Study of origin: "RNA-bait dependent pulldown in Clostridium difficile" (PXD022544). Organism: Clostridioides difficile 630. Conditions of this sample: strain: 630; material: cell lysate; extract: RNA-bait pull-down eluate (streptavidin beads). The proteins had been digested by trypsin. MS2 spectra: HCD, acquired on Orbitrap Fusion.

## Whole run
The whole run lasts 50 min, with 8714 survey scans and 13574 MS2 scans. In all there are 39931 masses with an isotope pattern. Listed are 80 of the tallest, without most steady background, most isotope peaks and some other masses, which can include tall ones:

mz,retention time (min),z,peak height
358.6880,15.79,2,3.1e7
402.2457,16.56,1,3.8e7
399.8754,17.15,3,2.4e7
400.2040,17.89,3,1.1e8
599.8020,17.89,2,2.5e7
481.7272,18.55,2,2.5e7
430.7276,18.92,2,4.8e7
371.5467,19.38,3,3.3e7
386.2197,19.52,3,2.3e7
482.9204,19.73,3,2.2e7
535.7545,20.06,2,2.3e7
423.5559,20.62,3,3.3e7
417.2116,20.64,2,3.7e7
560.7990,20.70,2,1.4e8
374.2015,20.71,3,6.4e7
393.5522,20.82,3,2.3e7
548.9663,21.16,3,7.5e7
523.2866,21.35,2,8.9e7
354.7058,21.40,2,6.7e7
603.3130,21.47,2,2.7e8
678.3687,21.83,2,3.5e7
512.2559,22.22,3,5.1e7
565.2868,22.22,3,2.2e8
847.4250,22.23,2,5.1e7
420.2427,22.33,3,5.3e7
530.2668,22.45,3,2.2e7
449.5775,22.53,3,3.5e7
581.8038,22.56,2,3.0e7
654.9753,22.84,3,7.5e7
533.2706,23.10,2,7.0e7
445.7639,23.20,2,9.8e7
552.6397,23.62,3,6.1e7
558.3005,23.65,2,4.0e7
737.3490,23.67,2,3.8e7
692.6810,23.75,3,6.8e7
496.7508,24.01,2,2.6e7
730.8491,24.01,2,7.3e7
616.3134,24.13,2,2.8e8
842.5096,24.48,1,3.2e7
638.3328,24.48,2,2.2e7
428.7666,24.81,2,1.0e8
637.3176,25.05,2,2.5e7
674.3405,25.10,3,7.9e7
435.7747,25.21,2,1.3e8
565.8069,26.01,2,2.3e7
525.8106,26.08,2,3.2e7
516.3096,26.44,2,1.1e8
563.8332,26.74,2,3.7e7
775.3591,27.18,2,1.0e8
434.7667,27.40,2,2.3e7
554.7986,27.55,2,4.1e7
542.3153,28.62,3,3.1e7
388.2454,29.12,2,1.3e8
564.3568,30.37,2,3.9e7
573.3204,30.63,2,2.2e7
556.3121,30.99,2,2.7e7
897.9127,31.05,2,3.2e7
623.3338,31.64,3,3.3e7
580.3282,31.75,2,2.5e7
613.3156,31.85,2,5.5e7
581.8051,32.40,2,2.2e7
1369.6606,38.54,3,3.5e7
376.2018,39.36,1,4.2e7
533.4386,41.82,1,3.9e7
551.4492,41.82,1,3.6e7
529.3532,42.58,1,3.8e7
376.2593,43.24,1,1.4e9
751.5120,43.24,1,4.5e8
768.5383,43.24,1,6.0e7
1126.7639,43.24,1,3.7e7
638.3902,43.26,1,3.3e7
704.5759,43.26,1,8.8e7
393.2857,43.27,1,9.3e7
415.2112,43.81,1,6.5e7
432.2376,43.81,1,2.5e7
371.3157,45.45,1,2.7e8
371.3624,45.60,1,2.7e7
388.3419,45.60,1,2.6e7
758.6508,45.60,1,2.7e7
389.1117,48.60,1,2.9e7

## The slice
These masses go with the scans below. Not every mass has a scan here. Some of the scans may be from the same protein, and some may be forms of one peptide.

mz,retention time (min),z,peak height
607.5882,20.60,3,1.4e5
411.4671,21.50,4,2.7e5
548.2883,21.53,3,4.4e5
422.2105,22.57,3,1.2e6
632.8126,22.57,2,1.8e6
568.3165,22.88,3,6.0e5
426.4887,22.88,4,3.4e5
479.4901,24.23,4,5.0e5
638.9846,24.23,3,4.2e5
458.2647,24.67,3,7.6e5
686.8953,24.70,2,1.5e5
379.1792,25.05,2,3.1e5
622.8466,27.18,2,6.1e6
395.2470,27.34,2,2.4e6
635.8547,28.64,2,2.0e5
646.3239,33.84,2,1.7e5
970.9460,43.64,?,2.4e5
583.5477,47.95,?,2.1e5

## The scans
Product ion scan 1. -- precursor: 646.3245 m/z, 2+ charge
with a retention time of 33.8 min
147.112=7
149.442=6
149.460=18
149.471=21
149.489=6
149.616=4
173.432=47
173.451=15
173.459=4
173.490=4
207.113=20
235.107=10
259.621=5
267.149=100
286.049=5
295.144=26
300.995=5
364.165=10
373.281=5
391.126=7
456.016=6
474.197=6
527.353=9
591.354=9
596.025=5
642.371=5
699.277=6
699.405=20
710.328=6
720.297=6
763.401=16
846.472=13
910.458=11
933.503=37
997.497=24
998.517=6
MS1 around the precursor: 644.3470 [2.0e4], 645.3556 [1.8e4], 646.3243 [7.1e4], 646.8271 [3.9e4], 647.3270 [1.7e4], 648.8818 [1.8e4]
Peptide: FFSFGDAM(+15.99)IIK
Match confidence: secure
Protein: S-adenosylmethionine:tRNA ribosyltransferase-isomerase (queA, Q183N9)
Assigned peaks:
147.112  y1
373.281  y3
591.354  y5
763.401  y7
997.497  y9
295.144  b2
527.353  y5-CH4SO
699.405  y7-CH4SO
846.472  y8-CH4SO
933.503  y9-CH4SO
364.165  b3-H2O
267.149  a2
207.113  int FS-CO
235.107  int FS
391.126  int GDAM(+15.99)

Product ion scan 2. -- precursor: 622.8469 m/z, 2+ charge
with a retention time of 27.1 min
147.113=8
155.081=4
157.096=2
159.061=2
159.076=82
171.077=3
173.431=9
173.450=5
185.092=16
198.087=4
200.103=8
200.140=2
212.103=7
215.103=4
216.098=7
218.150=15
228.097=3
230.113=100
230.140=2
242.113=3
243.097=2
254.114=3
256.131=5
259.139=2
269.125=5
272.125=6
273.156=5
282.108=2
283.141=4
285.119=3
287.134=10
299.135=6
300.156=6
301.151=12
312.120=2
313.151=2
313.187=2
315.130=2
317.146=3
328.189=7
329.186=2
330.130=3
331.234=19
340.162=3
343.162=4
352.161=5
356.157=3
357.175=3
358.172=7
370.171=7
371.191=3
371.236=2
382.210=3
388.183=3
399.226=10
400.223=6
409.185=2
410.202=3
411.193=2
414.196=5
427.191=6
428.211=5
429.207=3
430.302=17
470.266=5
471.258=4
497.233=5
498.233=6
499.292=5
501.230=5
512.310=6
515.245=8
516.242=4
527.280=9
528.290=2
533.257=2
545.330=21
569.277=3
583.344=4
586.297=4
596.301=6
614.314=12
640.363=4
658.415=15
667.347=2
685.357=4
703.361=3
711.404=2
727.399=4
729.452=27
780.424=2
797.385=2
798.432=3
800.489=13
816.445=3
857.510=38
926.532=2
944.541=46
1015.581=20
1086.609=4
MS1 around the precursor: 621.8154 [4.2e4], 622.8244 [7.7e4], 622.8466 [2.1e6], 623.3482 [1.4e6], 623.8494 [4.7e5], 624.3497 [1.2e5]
Peptide: TGAASGAAIDVLAK
Match confidence: secure
Protein: Ornithine cyclodeaminase (CD630_05440, Q188Y6)
Assigned peaks:
147.113  y1
218.150  y2
331.234  y3
430.302  y4
545.330  y5
658.415  y6
729.452  y7
800.489  y8
857.510  y9
944.541  y10
1015.581  y11
1086.609  y12
159.076  b2
230.113  b3
301.151  b4
388.183  b5
516.242  b7
200.140  y2-H2O
926.532  y10-H2O
499.292  y11-H2O 2+
212.103  b3-H2O
283.141  b4-H2O
370.171  b5-H2O
427.191  b6-H2O
498.233  b7-H2O
797.385  b10-H2O
273.156  a4
198.087  int ASG-H2O
200.103  int GAA
215.103  int DV
216.098  int ASG
287.134  int GAAS
300.156  int AID
313.187  int GAAI
328.189  int IDV
371.191  int AAID
399.226  int AIDV

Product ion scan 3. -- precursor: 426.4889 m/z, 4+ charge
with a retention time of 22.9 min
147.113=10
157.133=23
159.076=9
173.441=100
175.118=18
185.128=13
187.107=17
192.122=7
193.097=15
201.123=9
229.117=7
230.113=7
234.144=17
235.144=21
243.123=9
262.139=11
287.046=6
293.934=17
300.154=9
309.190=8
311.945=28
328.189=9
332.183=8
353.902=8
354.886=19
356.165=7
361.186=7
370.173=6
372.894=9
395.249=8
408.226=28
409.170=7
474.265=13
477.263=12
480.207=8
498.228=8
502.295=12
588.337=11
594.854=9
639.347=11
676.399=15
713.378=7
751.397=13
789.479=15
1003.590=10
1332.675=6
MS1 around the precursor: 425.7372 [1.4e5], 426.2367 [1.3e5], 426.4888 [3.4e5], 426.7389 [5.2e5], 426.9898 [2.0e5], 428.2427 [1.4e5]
Relative to scan 2, the neutral mass is about 458.25 Da heavier. Recurring here: that scan's b2, b3 and y1. Moved by the same mass: scan 2's y2 to 676.399 (y6 here), y3 to 789.479 (y7 here), y5 to 1003.590 (y9 here).
Peptide: TGAASGAAIDVLAKKDSK
Match confidence: secure
Protein: Ornithine cyclodeaminase (CD630_05440, Q188Y6)
Assigned peaks:
147.113  y1
234.144  y2
477.263  y4
676.399  y6
789.479  y7
395.249  y7 2+
1003.590  y9
502.295  y9 2+
372.894  y10 3+
159.076  b2
230.113  b3
588.337  y5-NH3
370.173  b5-H2O
498.228  b7-H2O
300.154  int AID
328.189  int IDV

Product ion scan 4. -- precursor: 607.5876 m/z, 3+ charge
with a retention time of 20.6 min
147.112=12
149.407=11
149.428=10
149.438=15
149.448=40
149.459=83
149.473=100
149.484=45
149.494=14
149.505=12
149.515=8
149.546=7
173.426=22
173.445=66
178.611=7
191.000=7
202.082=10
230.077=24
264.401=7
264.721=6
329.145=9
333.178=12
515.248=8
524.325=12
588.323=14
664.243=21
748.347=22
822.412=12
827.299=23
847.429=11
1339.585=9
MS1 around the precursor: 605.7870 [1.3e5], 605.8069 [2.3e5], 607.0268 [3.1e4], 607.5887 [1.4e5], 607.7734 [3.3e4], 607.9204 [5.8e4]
Peptide: M(+15.99)HSEYYM(+15.99)VSQEAADK
Match confidence: probable
Protein: S-adenosylmethionine:tRNA ribosyltransferase-isomerase (queA, Q183N9)
Assigned peaks:
147.112  y1
333.178  y3
748.347  y7
847.429  y8
664.243  b5
827.299  b6
515.248  y5-H2O

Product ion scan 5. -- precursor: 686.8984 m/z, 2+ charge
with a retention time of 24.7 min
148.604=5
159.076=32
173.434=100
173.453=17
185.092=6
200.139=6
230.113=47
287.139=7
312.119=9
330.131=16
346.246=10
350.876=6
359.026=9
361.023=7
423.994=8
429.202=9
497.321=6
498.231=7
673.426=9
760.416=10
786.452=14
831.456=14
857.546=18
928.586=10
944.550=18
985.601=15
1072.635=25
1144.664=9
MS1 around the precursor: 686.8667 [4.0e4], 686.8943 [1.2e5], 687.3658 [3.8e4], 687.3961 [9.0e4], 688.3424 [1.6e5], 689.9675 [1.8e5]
Relative to scan 2, this peptide measures about 128.10 Da heavier. The peaks in common include that scan's b2 and b3. Moved by the same mass: scan 2's y2 to 346.246 (y3 here), y5 to 673.426 (y6 here), y7 to 857.546 (y8 here), y8 to 928.586 (y9 here), y9 to 985.601 (y10 here).
Peptide: TGAASGAAIDVLAKK
Match confidence: probable
Protein: Ornithine cyclodeaminase (CD630_05440, Q188Y6)
Assigned peaks:
346.246  y3
673.426  y6
857.546  y8
928.586  y9
985.601  y10
1072.635  y11
159.076  b2
230.113  b3
498.231  b7-H2O

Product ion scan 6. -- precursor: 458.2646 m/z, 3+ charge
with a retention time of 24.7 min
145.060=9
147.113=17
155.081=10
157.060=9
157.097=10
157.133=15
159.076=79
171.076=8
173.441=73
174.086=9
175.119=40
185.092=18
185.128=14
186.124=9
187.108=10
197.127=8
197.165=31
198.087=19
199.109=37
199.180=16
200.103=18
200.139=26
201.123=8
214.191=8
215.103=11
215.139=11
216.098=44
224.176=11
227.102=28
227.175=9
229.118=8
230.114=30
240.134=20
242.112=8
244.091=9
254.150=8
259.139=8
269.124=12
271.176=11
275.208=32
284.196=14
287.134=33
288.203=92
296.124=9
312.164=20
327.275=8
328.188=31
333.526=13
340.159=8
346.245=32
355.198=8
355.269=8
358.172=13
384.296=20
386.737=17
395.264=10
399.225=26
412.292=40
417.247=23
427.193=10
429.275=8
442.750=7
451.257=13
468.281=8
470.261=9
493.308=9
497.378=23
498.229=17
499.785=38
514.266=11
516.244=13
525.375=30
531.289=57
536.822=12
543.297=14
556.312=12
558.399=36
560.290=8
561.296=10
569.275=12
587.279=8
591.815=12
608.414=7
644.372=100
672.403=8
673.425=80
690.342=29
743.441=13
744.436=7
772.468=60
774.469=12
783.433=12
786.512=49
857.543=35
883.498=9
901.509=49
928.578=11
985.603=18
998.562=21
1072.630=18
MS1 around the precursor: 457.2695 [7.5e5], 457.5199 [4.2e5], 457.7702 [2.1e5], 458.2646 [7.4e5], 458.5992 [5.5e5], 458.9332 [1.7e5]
Same neutral mass as scan 5, in a different charge state and at about the same time. Shared peaks include scan 5's b2, b3, y3, y6, y8, y9, y10 and y11.
Peptide: TGAASGAAIDVLAKK
Match confidence: secure
Protein: Ornithine cyclodeaminase (CD630_05440, Q188Y6)
Assigned peaks:
147.113  y1
275.208  y2
346.245  y3
558.399  y5
673.425  y6
786.512  y7
857.543  y8
429.275  y8 2+
928.578  y9
985.603  y10
493.308  y10 2+
1072.630  y11
536.822  y11 2+
159.076  b2
230.114  b3
516.244  b7
587.279  b8
427.193  b6-H2O
498.229  b7-H2O
198.087  int ASG-H2O
200.103  int GAA
216.098  int ASG
284.196  int VLA
287.134  int GAAS
328.188  int IDV
399.225  int AIDV
Looks chimeric with: KIIGLTNSPEKLNEIR [z=4] - y1 175.119, y2 288.203, b3 355.269, b4 412.292, y3 417.247, b5 525.375, y4 531.289, y5 644.372, y6 772.468, y7 901.509, y8 998.562

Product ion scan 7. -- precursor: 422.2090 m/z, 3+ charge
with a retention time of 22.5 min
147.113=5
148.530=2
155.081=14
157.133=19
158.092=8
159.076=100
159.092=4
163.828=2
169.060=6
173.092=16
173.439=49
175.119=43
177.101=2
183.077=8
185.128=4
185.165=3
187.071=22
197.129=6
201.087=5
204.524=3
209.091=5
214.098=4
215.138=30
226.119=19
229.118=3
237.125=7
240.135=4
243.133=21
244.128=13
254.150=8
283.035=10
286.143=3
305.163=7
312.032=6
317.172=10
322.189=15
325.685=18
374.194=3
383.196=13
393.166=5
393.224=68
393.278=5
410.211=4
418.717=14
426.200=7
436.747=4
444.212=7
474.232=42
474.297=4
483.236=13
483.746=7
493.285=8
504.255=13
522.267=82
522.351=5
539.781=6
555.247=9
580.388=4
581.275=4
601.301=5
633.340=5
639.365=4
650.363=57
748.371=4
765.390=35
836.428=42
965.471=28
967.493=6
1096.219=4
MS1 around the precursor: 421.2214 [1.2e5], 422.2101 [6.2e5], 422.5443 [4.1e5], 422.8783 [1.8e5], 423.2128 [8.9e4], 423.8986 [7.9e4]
Peptide: DAIEADKEAFR
Match confidence: secure
Protein: Ornithine cyclodeaminase (CD630_05440, Q188Y6)
Assigned peaks:
175.119  y1
322.189  y2
393.224  y3
522.267  y4
650.363  y5
325.685  y5 2+
765.390  y6
383.196  y6 2+
836.428  y7
418.717  y7 2+
965.471  y8
483.236  y8 2+
539.781  y9 2+
187.071  b2
158.092  y1-NH3
305.163  y2-NH3
504.255  y4-H2O
633.340  y5-NH3
317.172  y5-NH3 2+
374.194  y6-H2O 2+
474.232  y8-H2O 2+
169.060  b2-H2O
159.076  a2
157.133  int AI-CO
173.092  int EA-CO
183.077  int EA-H2O
185.128  int AI
201.087  int EA
215.138  int IE-CO
243.133  int IE
244.128  int DK
444.212  int EADK

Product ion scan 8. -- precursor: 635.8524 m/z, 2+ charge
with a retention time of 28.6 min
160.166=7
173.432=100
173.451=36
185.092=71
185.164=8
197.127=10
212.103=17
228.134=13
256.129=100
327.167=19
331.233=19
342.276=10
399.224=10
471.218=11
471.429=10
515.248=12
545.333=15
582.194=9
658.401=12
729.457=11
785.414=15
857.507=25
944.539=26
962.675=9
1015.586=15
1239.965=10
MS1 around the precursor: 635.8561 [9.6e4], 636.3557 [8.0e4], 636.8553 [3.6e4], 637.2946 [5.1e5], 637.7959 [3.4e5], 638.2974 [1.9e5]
Compared with scan 2, this peptide measures about 26.01 Da heavier. Shared peaks include that scan's y3, y5, y7, y9, y10 and y11. Shifted by that mass: scan 2's b2 to 185.092, b3 to 256.129, b4 to 327.167.
Peptide: (+26.02)-TGAASGAAIDVLAK
Match confidence: probable
Protein: Ornithine cyclodeaminase (CD630_05440, Q188Y6)
Assigned peaks:
331.233  y3
545.333  y5
729.457  y7
857.507  y9
944.539  y10
1015.586  y11
185.092  b2
256.129  b3
327.167  b4
471.218  b6
228.134  a3
399.224  int AIDV

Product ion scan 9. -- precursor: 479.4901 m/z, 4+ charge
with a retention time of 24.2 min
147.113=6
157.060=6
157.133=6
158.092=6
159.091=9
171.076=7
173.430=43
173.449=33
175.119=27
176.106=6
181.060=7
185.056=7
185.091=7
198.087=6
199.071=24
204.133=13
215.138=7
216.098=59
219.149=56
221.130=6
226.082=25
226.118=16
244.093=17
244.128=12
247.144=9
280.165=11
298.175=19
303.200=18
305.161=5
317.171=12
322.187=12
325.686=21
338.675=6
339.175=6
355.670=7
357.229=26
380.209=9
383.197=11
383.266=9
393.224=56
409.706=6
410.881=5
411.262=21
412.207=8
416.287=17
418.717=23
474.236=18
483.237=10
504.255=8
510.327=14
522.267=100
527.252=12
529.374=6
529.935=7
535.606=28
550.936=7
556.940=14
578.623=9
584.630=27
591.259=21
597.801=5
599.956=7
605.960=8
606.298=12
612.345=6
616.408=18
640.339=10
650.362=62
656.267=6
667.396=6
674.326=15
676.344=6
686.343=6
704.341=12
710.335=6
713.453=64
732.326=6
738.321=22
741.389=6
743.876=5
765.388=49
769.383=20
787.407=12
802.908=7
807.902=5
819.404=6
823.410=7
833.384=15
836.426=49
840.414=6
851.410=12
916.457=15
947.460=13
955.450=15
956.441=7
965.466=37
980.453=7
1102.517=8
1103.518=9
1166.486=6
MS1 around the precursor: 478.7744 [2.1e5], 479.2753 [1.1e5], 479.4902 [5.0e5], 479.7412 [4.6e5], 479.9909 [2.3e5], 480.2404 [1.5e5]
Relative to scan 7, this peptide measures about 650.33 Da heavier. The peaks in common include scan 7's y5, y5 2+, y6, y6 2+, y7, y7 2+, y8 and y8 2+.
Peptide: VFTM(+15.99)RDAIEADKEAFR
Match confidence: secure
Protein: Ornithine cyclodeaminase (CD630_05440, Q188Y6)
Assigned peaks:
175.119  y1
322.187  y2
393.224  y3
522.267  y4
650.362  y5
325.686  y5 2+
765.388  y6
383.197  y6 2+
836.426  y7
418.717  y7 2+
965.466  y8
483.237  y8 2+
556.940  y14 3+
605.960  y15 3+
247.144  b2
158.092  y1-NH3
305.161  y2-NH3
504.255  y4-H2O
317.171  y5-NH3 2+
819.404  y7-NH3
409.706  y7-H2O 2+
947.460  y8-H2O
219.149  a2
606.298  y15 3+ 13C

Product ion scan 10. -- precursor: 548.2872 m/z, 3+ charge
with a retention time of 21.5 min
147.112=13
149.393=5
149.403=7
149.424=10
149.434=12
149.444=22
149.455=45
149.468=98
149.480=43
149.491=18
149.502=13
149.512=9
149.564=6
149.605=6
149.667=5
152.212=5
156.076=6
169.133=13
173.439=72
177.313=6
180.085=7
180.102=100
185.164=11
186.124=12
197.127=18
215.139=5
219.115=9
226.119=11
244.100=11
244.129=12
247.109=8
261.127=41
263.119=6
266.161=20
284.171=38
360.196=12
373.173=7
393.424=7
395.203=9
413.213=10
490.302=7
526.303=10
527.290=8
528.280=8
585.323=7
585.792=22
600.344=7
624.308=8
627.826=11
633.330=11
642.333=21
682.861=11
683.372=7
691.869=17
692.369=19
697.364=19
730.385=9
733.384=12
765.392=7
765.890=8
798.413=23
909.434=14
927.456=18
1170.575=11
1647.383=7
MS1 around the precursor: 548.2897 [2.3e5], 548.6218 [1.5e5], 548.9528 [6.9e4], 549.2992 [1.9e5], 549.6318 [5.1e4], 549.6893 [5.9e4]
Peptide: LM(+15.99)VLDKETGNIEHK
Match confidence: secure
Protein: S-adenosylmethionine:tRNA ribosyltransferase-isomerase (queA, Q183N9)
Assigned peaks:
147.112  y1
284.171  y2
413.213  y3
526.303  y4
697.364  y6
798.413  y7
927.456  y8
528.280  y9 2+
1170.575  y10
585.792  y10 2+
642.333  y11 2+
691.869  y12 2+
765.392  y13 2+
261.127  b2
360.196  b3
266.161  y2-H2O
395.203  y3-H2O
909.434  y8-H2O
633.330  y11-H2O 2+
682.861  y12-H2O 2+
733.384  y13-CH4SO 2+
197.127  b2-CH4SO
373.173  int DKE
692.369  y12 2+ 13C
765.890  y13 2+ 13C

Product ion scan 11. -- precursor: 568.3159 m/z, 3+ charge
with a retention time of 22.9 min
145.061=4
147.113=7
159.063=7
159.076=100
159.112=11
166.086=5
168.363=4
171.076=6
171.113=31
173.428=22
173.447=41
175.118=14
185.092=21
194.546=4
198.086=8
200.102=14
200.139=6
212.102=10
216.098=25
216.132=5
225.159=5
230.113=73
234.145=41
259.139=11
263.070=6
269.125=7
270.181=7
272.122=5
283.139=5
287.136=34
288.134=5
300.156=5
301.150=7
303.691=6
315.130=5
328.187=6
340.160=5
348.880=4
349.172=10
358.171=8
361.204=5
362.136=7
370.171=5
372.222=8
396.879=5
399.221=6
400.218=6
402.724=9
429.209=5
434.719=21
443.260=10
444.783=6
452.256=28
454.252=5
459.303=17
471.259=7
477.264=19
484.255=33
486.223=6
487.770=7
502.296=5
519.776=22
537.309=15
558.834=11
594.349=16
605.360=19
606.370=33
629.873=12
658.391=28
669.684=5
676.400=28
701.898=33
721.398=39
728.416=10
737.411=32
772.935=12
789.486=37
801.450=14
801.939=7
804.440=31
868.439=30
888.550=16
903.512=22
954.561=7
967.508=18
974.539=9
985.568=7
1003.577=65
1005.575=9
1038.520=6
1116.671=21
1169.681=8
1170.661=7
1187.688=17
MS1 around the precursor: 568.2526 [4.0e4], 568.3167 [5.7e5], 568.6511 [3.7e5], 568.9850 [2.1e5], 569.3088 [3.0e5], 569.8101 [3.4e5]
Same neutral mass as scan 3, at another charge and at about the same time. Recurring here: that scan's b3, y1, y2, y4, y6, y7, y9 and y9 2+.
Peptide: TGAASGAAIDVLAKKDSK
Match confidence: secure
Protein: Ornithine cyclodeaminase (CD630_05440, Q188Y6)
Assigned peaks:
147.113  y1
234.145  y2
349.172  y3
477.264  y4
605.360  y5
676.400  y6
789.486  y7
888.550  y8
444.783  y8 2+
1003.577  y9
502.296  y9 2+
1116.671  y10
558.834  y10 2+
1187.688  y11
594.349  y11 2+
629.873  y12 2+
658.391  y13 2+
701.898  y14 2+
737.411  y15 2+
772.935  y16 2+
801.450  y17 2+
159.076  b2
230.113  b3
301.150  b4
216.132  y2-H2O
166.086  y3-H2O 2+
985.568  y9-H2O
1169.681  y11-H2O
1170.661  y11-NH3
728.416  y15-H2O 2+
212.102  b3-H2O
283.139  b4-H2O
370.171  b5-H2O
145.061  int SG
198.086  int ASG-H2O
200.102  int GAA
200.139  int AK
216.098  int ASG
287.136  int GAAS
300.156  int AID
328.187  int IDV
372.222  int KKD
399.221  int AIDV
443.260  int AKKD
Looks chimeric with: VAVM(+15.99)DFGVKR [z=2] - b2 171.113, y1 175.118, b3 270.181, y4 459.303, y5 606.370, y6 721.398, y7 868.439, y8 967.508

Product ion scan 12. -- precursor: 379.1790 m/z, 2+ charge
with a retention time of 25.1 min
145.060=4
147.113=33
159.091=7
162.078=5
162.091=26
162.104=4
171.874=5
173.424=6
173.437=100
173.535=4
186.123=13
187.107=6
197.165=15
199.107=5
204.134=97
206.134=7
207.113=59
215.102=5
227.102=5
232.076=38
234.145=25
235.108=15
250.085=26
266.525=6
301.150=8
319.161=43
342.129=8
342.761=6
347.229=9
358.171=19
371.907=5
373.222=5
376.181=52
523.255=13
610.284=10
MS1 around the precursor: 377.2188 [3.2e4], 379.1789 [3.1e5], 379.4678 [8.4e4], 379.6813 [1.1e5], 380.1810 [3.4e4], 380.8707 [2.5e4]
Peptide: FSFGN(+0.98)GK
Match confidence: secure
Protein: S-adenosylmethionine:tRNA ribosyltransferase-isomerase (queA, Q183N9)
Assigned peaks:
147.113  y1
204.134  y2
319.161  y3
376.181  y4
523.255  y5
610.284  y6
235.108  b2
186.123  y2-H2O
187.107  y2-NH3
301.150  y3-H2O
358.171  y4-H2O
207.113  a2

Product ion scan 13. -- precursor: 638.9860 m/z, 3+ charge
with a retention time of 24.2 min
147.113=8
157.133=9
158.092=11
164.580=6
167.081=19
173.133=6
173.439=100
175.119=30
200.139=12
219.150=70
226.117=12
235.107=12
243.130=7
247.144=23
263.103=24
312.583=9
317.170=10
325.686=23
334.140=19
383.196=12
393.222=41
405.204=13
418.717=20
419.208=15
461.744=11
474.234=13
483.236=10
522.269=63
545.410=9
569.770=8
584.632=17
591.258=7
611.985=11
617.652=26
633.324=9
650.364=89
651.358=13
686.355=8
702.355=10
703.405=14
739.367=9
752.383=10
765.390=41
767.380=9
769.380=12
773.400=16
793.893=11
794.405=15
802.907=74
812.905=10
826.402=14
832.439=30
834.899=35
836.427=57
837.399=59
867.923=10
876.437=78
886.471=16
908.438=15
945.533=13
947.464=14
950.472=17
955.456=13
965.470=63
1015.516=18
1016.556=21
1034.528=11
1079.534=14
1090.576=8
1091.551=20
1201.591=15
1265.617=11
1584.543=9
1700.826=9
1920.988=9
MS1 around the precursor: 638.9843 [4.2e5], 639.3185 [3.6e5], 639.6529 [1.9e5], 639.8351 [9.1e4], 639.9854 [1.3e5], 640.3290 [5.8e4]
The same neutral mass as scan 9, at another charge and at about the same time. Recurring here: that scan's y5, y5 2+, y6, y6 2+, y7, y7 2+, y8 and y8 2+.
Peptide: VFTM(+15.99)RDAIEADKEAFR
Match confidence: secure
Protein: Ornithine cyclodeaminase (CD630_05440, Q188Y6)
Assigned peaks:
175.119  y1
393.222  y3
522.269  y4
650.364  y5
325.686  y5 2+
765.390  y6
383.196  y6 2+
836.427  y7
418.717  y7 2+
965.470  y8
483.236  y8 2+
834.899  y14 2+
908.438  y15 2+
247.144  b2
837.399  b7
419.208  b7 2+
950.472  b8
1079.534  b9
158.092  y1-NH3
317.170  y5-NH3 2+
947.464  y8-H2O
474.234  y8-H2O 2+
702.355  y12-NH3 2+
802.907  y14-CH4SO 2+
826.402  y14-NH3 2+
876.437  y15-CH4SO 2+
633.324  b5-H2O
773.400  b7-CH4SO
1015.516  b9-CH4SO
1201.591  b11-CH4SO
219.150  a2
617.652  precursor-CH4SO 3+

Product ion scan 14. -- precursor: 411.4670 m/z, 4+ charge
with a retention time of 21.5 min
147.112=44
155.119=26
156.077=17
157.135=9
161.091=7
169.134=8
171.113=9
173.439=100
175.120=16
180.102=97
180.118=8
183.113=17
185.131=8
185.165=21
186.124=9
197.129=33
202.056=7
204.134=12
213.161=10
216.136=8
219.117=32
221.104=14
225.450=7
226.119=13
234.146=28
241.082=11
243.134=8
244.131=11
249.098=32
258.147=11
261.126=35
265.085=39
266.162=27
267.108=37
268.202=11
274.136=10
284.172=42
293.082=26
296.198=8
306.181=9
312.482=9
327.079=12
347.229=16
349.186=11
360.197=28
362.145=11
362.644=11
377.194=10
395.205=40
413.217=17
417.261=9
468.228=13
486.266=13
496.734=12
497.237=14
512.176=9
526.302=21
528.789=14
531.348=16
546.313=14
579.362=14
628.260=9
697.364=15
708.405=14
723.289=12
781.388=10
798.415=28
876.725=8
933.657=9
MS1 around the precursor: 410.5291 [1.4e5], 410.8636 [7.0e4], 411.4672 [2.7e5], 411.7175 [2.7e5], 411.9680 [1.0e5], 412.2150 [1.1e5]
Same neutral mass as scan 10, in a different charge state and at about the same time. The peaks in common include that scan's b2, b3, y1, y2, y3, y4, y6 and y7.
Peptide: LM(+15.99)VLDKETGNIEHK
Match confidence: secure
Protein: S-adenosylmethionine:tRNA ribosyltransferase-isomerase (queA, Q183N9)
Assigned peaks:
147.112  y1
284.172  y2
413.217  y3
526.302  y4
697.364  y6
349.186  y6 2+
798.415  y7
261.126  b2
360.197  b3
266.162  y2-H2O
395.205  y3-H2O
781.388  y7-NH3
197.129  b2-CH4SO
296.198  b3-CH4SO

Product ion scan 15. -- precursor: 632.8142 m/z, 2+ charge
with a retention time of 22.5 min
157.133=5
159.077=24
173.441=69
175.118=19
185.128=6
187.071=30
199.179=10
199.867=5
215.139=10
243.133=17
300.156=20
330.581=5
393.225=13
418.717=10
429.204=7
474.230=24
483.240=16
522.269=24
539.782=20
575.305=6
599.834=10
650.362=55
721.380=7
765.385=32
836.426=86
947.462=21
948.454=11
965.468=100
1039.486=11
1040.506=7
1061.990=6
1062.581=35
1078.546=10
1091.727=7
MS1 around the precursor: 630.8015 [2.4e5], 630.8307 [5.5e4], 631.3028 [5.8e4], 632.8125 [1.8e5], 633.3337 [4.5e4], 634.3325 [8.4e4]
The same neutral mass as scan 7, in a different charge state and at about the same time. The peaks in common include scan 7's y4, y5, y6, y7, y7 2+, y8, y8 2+ and y9 2+.
Peptide: DAIEADKEAFR
Match confidence: secure
Protein: Ornithine cyclodeaminase (CD630_05440, Q188Y6)
Assigned peaks:
175.118  y1
393.225  y3
522.269  y4
650.362  y5
765.385  y6
836.426  y7
418.717  y7 2+
965.468  y8
483.240  y8 2+
1078.546  y9
539.782  y9 2+
575.305  y10 2+
187.071  b2
300.156  b3
429.204  b4
947.462  y8-H2O
948.454  y8-NH3
474.230  y8-H2O 2+
159.077  a2
157.133  int AI-CO
185.128  int AI
215.139  int IE-CO
243.133  int IE

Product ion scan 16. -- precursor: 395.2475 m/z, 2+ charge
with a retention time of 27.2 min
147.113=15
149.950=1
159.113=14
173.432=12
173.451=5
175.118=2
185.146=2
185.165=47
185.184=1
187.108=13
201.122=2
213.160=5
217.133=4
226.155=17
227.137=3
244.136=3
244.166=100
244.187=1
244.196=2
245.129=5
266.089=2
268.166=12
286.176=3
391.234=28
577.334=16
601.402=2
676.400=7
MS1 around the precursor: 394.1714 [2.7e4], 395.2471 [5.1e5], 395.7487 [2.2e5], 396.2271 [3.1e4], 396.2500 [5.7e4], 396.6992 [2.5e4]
Peptide: IVSVFPK
Match confidence: secure
Protein: Ornithine cyclodeaminase (CD630_05440, Q188Y6)
Assigned peaks:
147.113  y1
244.166  y2
391.234  y3
577.334  y5
676.400  y6
213.160  b2
226.155  y2-H2O
227.137  y2-NH3
185.165  a2
159.113  int VS-CO
187.108  int VS
217.133  int FP-CO
245.129  int FP
268.166  int VSV-H2O
286.176  int VSV

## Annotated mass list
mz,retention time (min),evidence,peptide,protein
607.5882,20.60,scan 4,M(+15.99)HSEYYM(+15.99)VSQEAADK,queA
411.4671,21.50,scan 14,LM(+15.99)VLDKETGNIEHK,queA
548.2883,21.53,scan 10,LM(+15.99)VLDKETGNIEHK,queA
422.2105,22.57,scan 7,DAIEADKEAFR,Ornithine cyclodeaminase (Q188Y6)
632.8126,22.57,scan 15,DAIEADKEAFR,Ornithine cyclodeaminase (Q188Y6)
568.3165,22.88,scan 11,TGAASGAAIDVLAKKDSK,Ornithine cyclodeaminase (Q188Y6)
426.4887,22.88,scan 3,TGAASGAAIDVLAKKDSK,Ornithine cyclodeaminase (Q188Y6)
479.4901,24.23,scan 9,VFTM(+15.99)RDAIEADKEAFR,Ornithine cyclodeaminase (Q188Y6)
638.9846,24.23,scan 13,VFTM(+15.99)RDAIEADKEAFR,Ornithine cyclodeaminase (Q188Y6)
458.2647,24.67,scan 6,TGAASGAAIDVLAKK,Ornithine cyclodeaminase (Q188Y6)
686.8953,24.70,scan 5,TGAASGAAIDVLAKK,Ornithine cyclodeaminase (Q188Y6)
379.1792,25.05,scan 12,FSFGN(+0.98)GK,queA
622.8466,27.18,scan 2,TGAASGAAIDVLAK,Ornithine cyclodeaminase (Q188Y6)
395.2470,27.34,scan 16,IVSVFPK,Ornithine cyclodeaminase (Q188Y6)
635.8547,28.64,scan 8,(+26.02)-TGAASGAAIDVLAK,Ornithine cyclodeaminase (Q188Y6)
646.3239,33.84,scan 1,FFSFGDAM(+15.99)IIK,queA
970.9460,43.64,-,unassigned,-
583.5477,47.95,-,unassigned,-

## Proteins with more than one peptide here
- Scans 1, 4, 10, 12 and 14: 4 peptides of S-adenosylmethionine:tRNA ribosyltransferase-isomerase (queA, Q183N9). These scans cover residues 28-41, 108-114, 224-238 and 331-341 of its 341 residues.
- Scans 2, 3, 5, 6, 7, 8, 9, 11, 13, 15 and 16: 6 peptides of Ornithine cyclodeaminase (CD630_05440, Q188Y6). These scans cover residues 12-27, 68-74 and 111-128 of its 329 residues.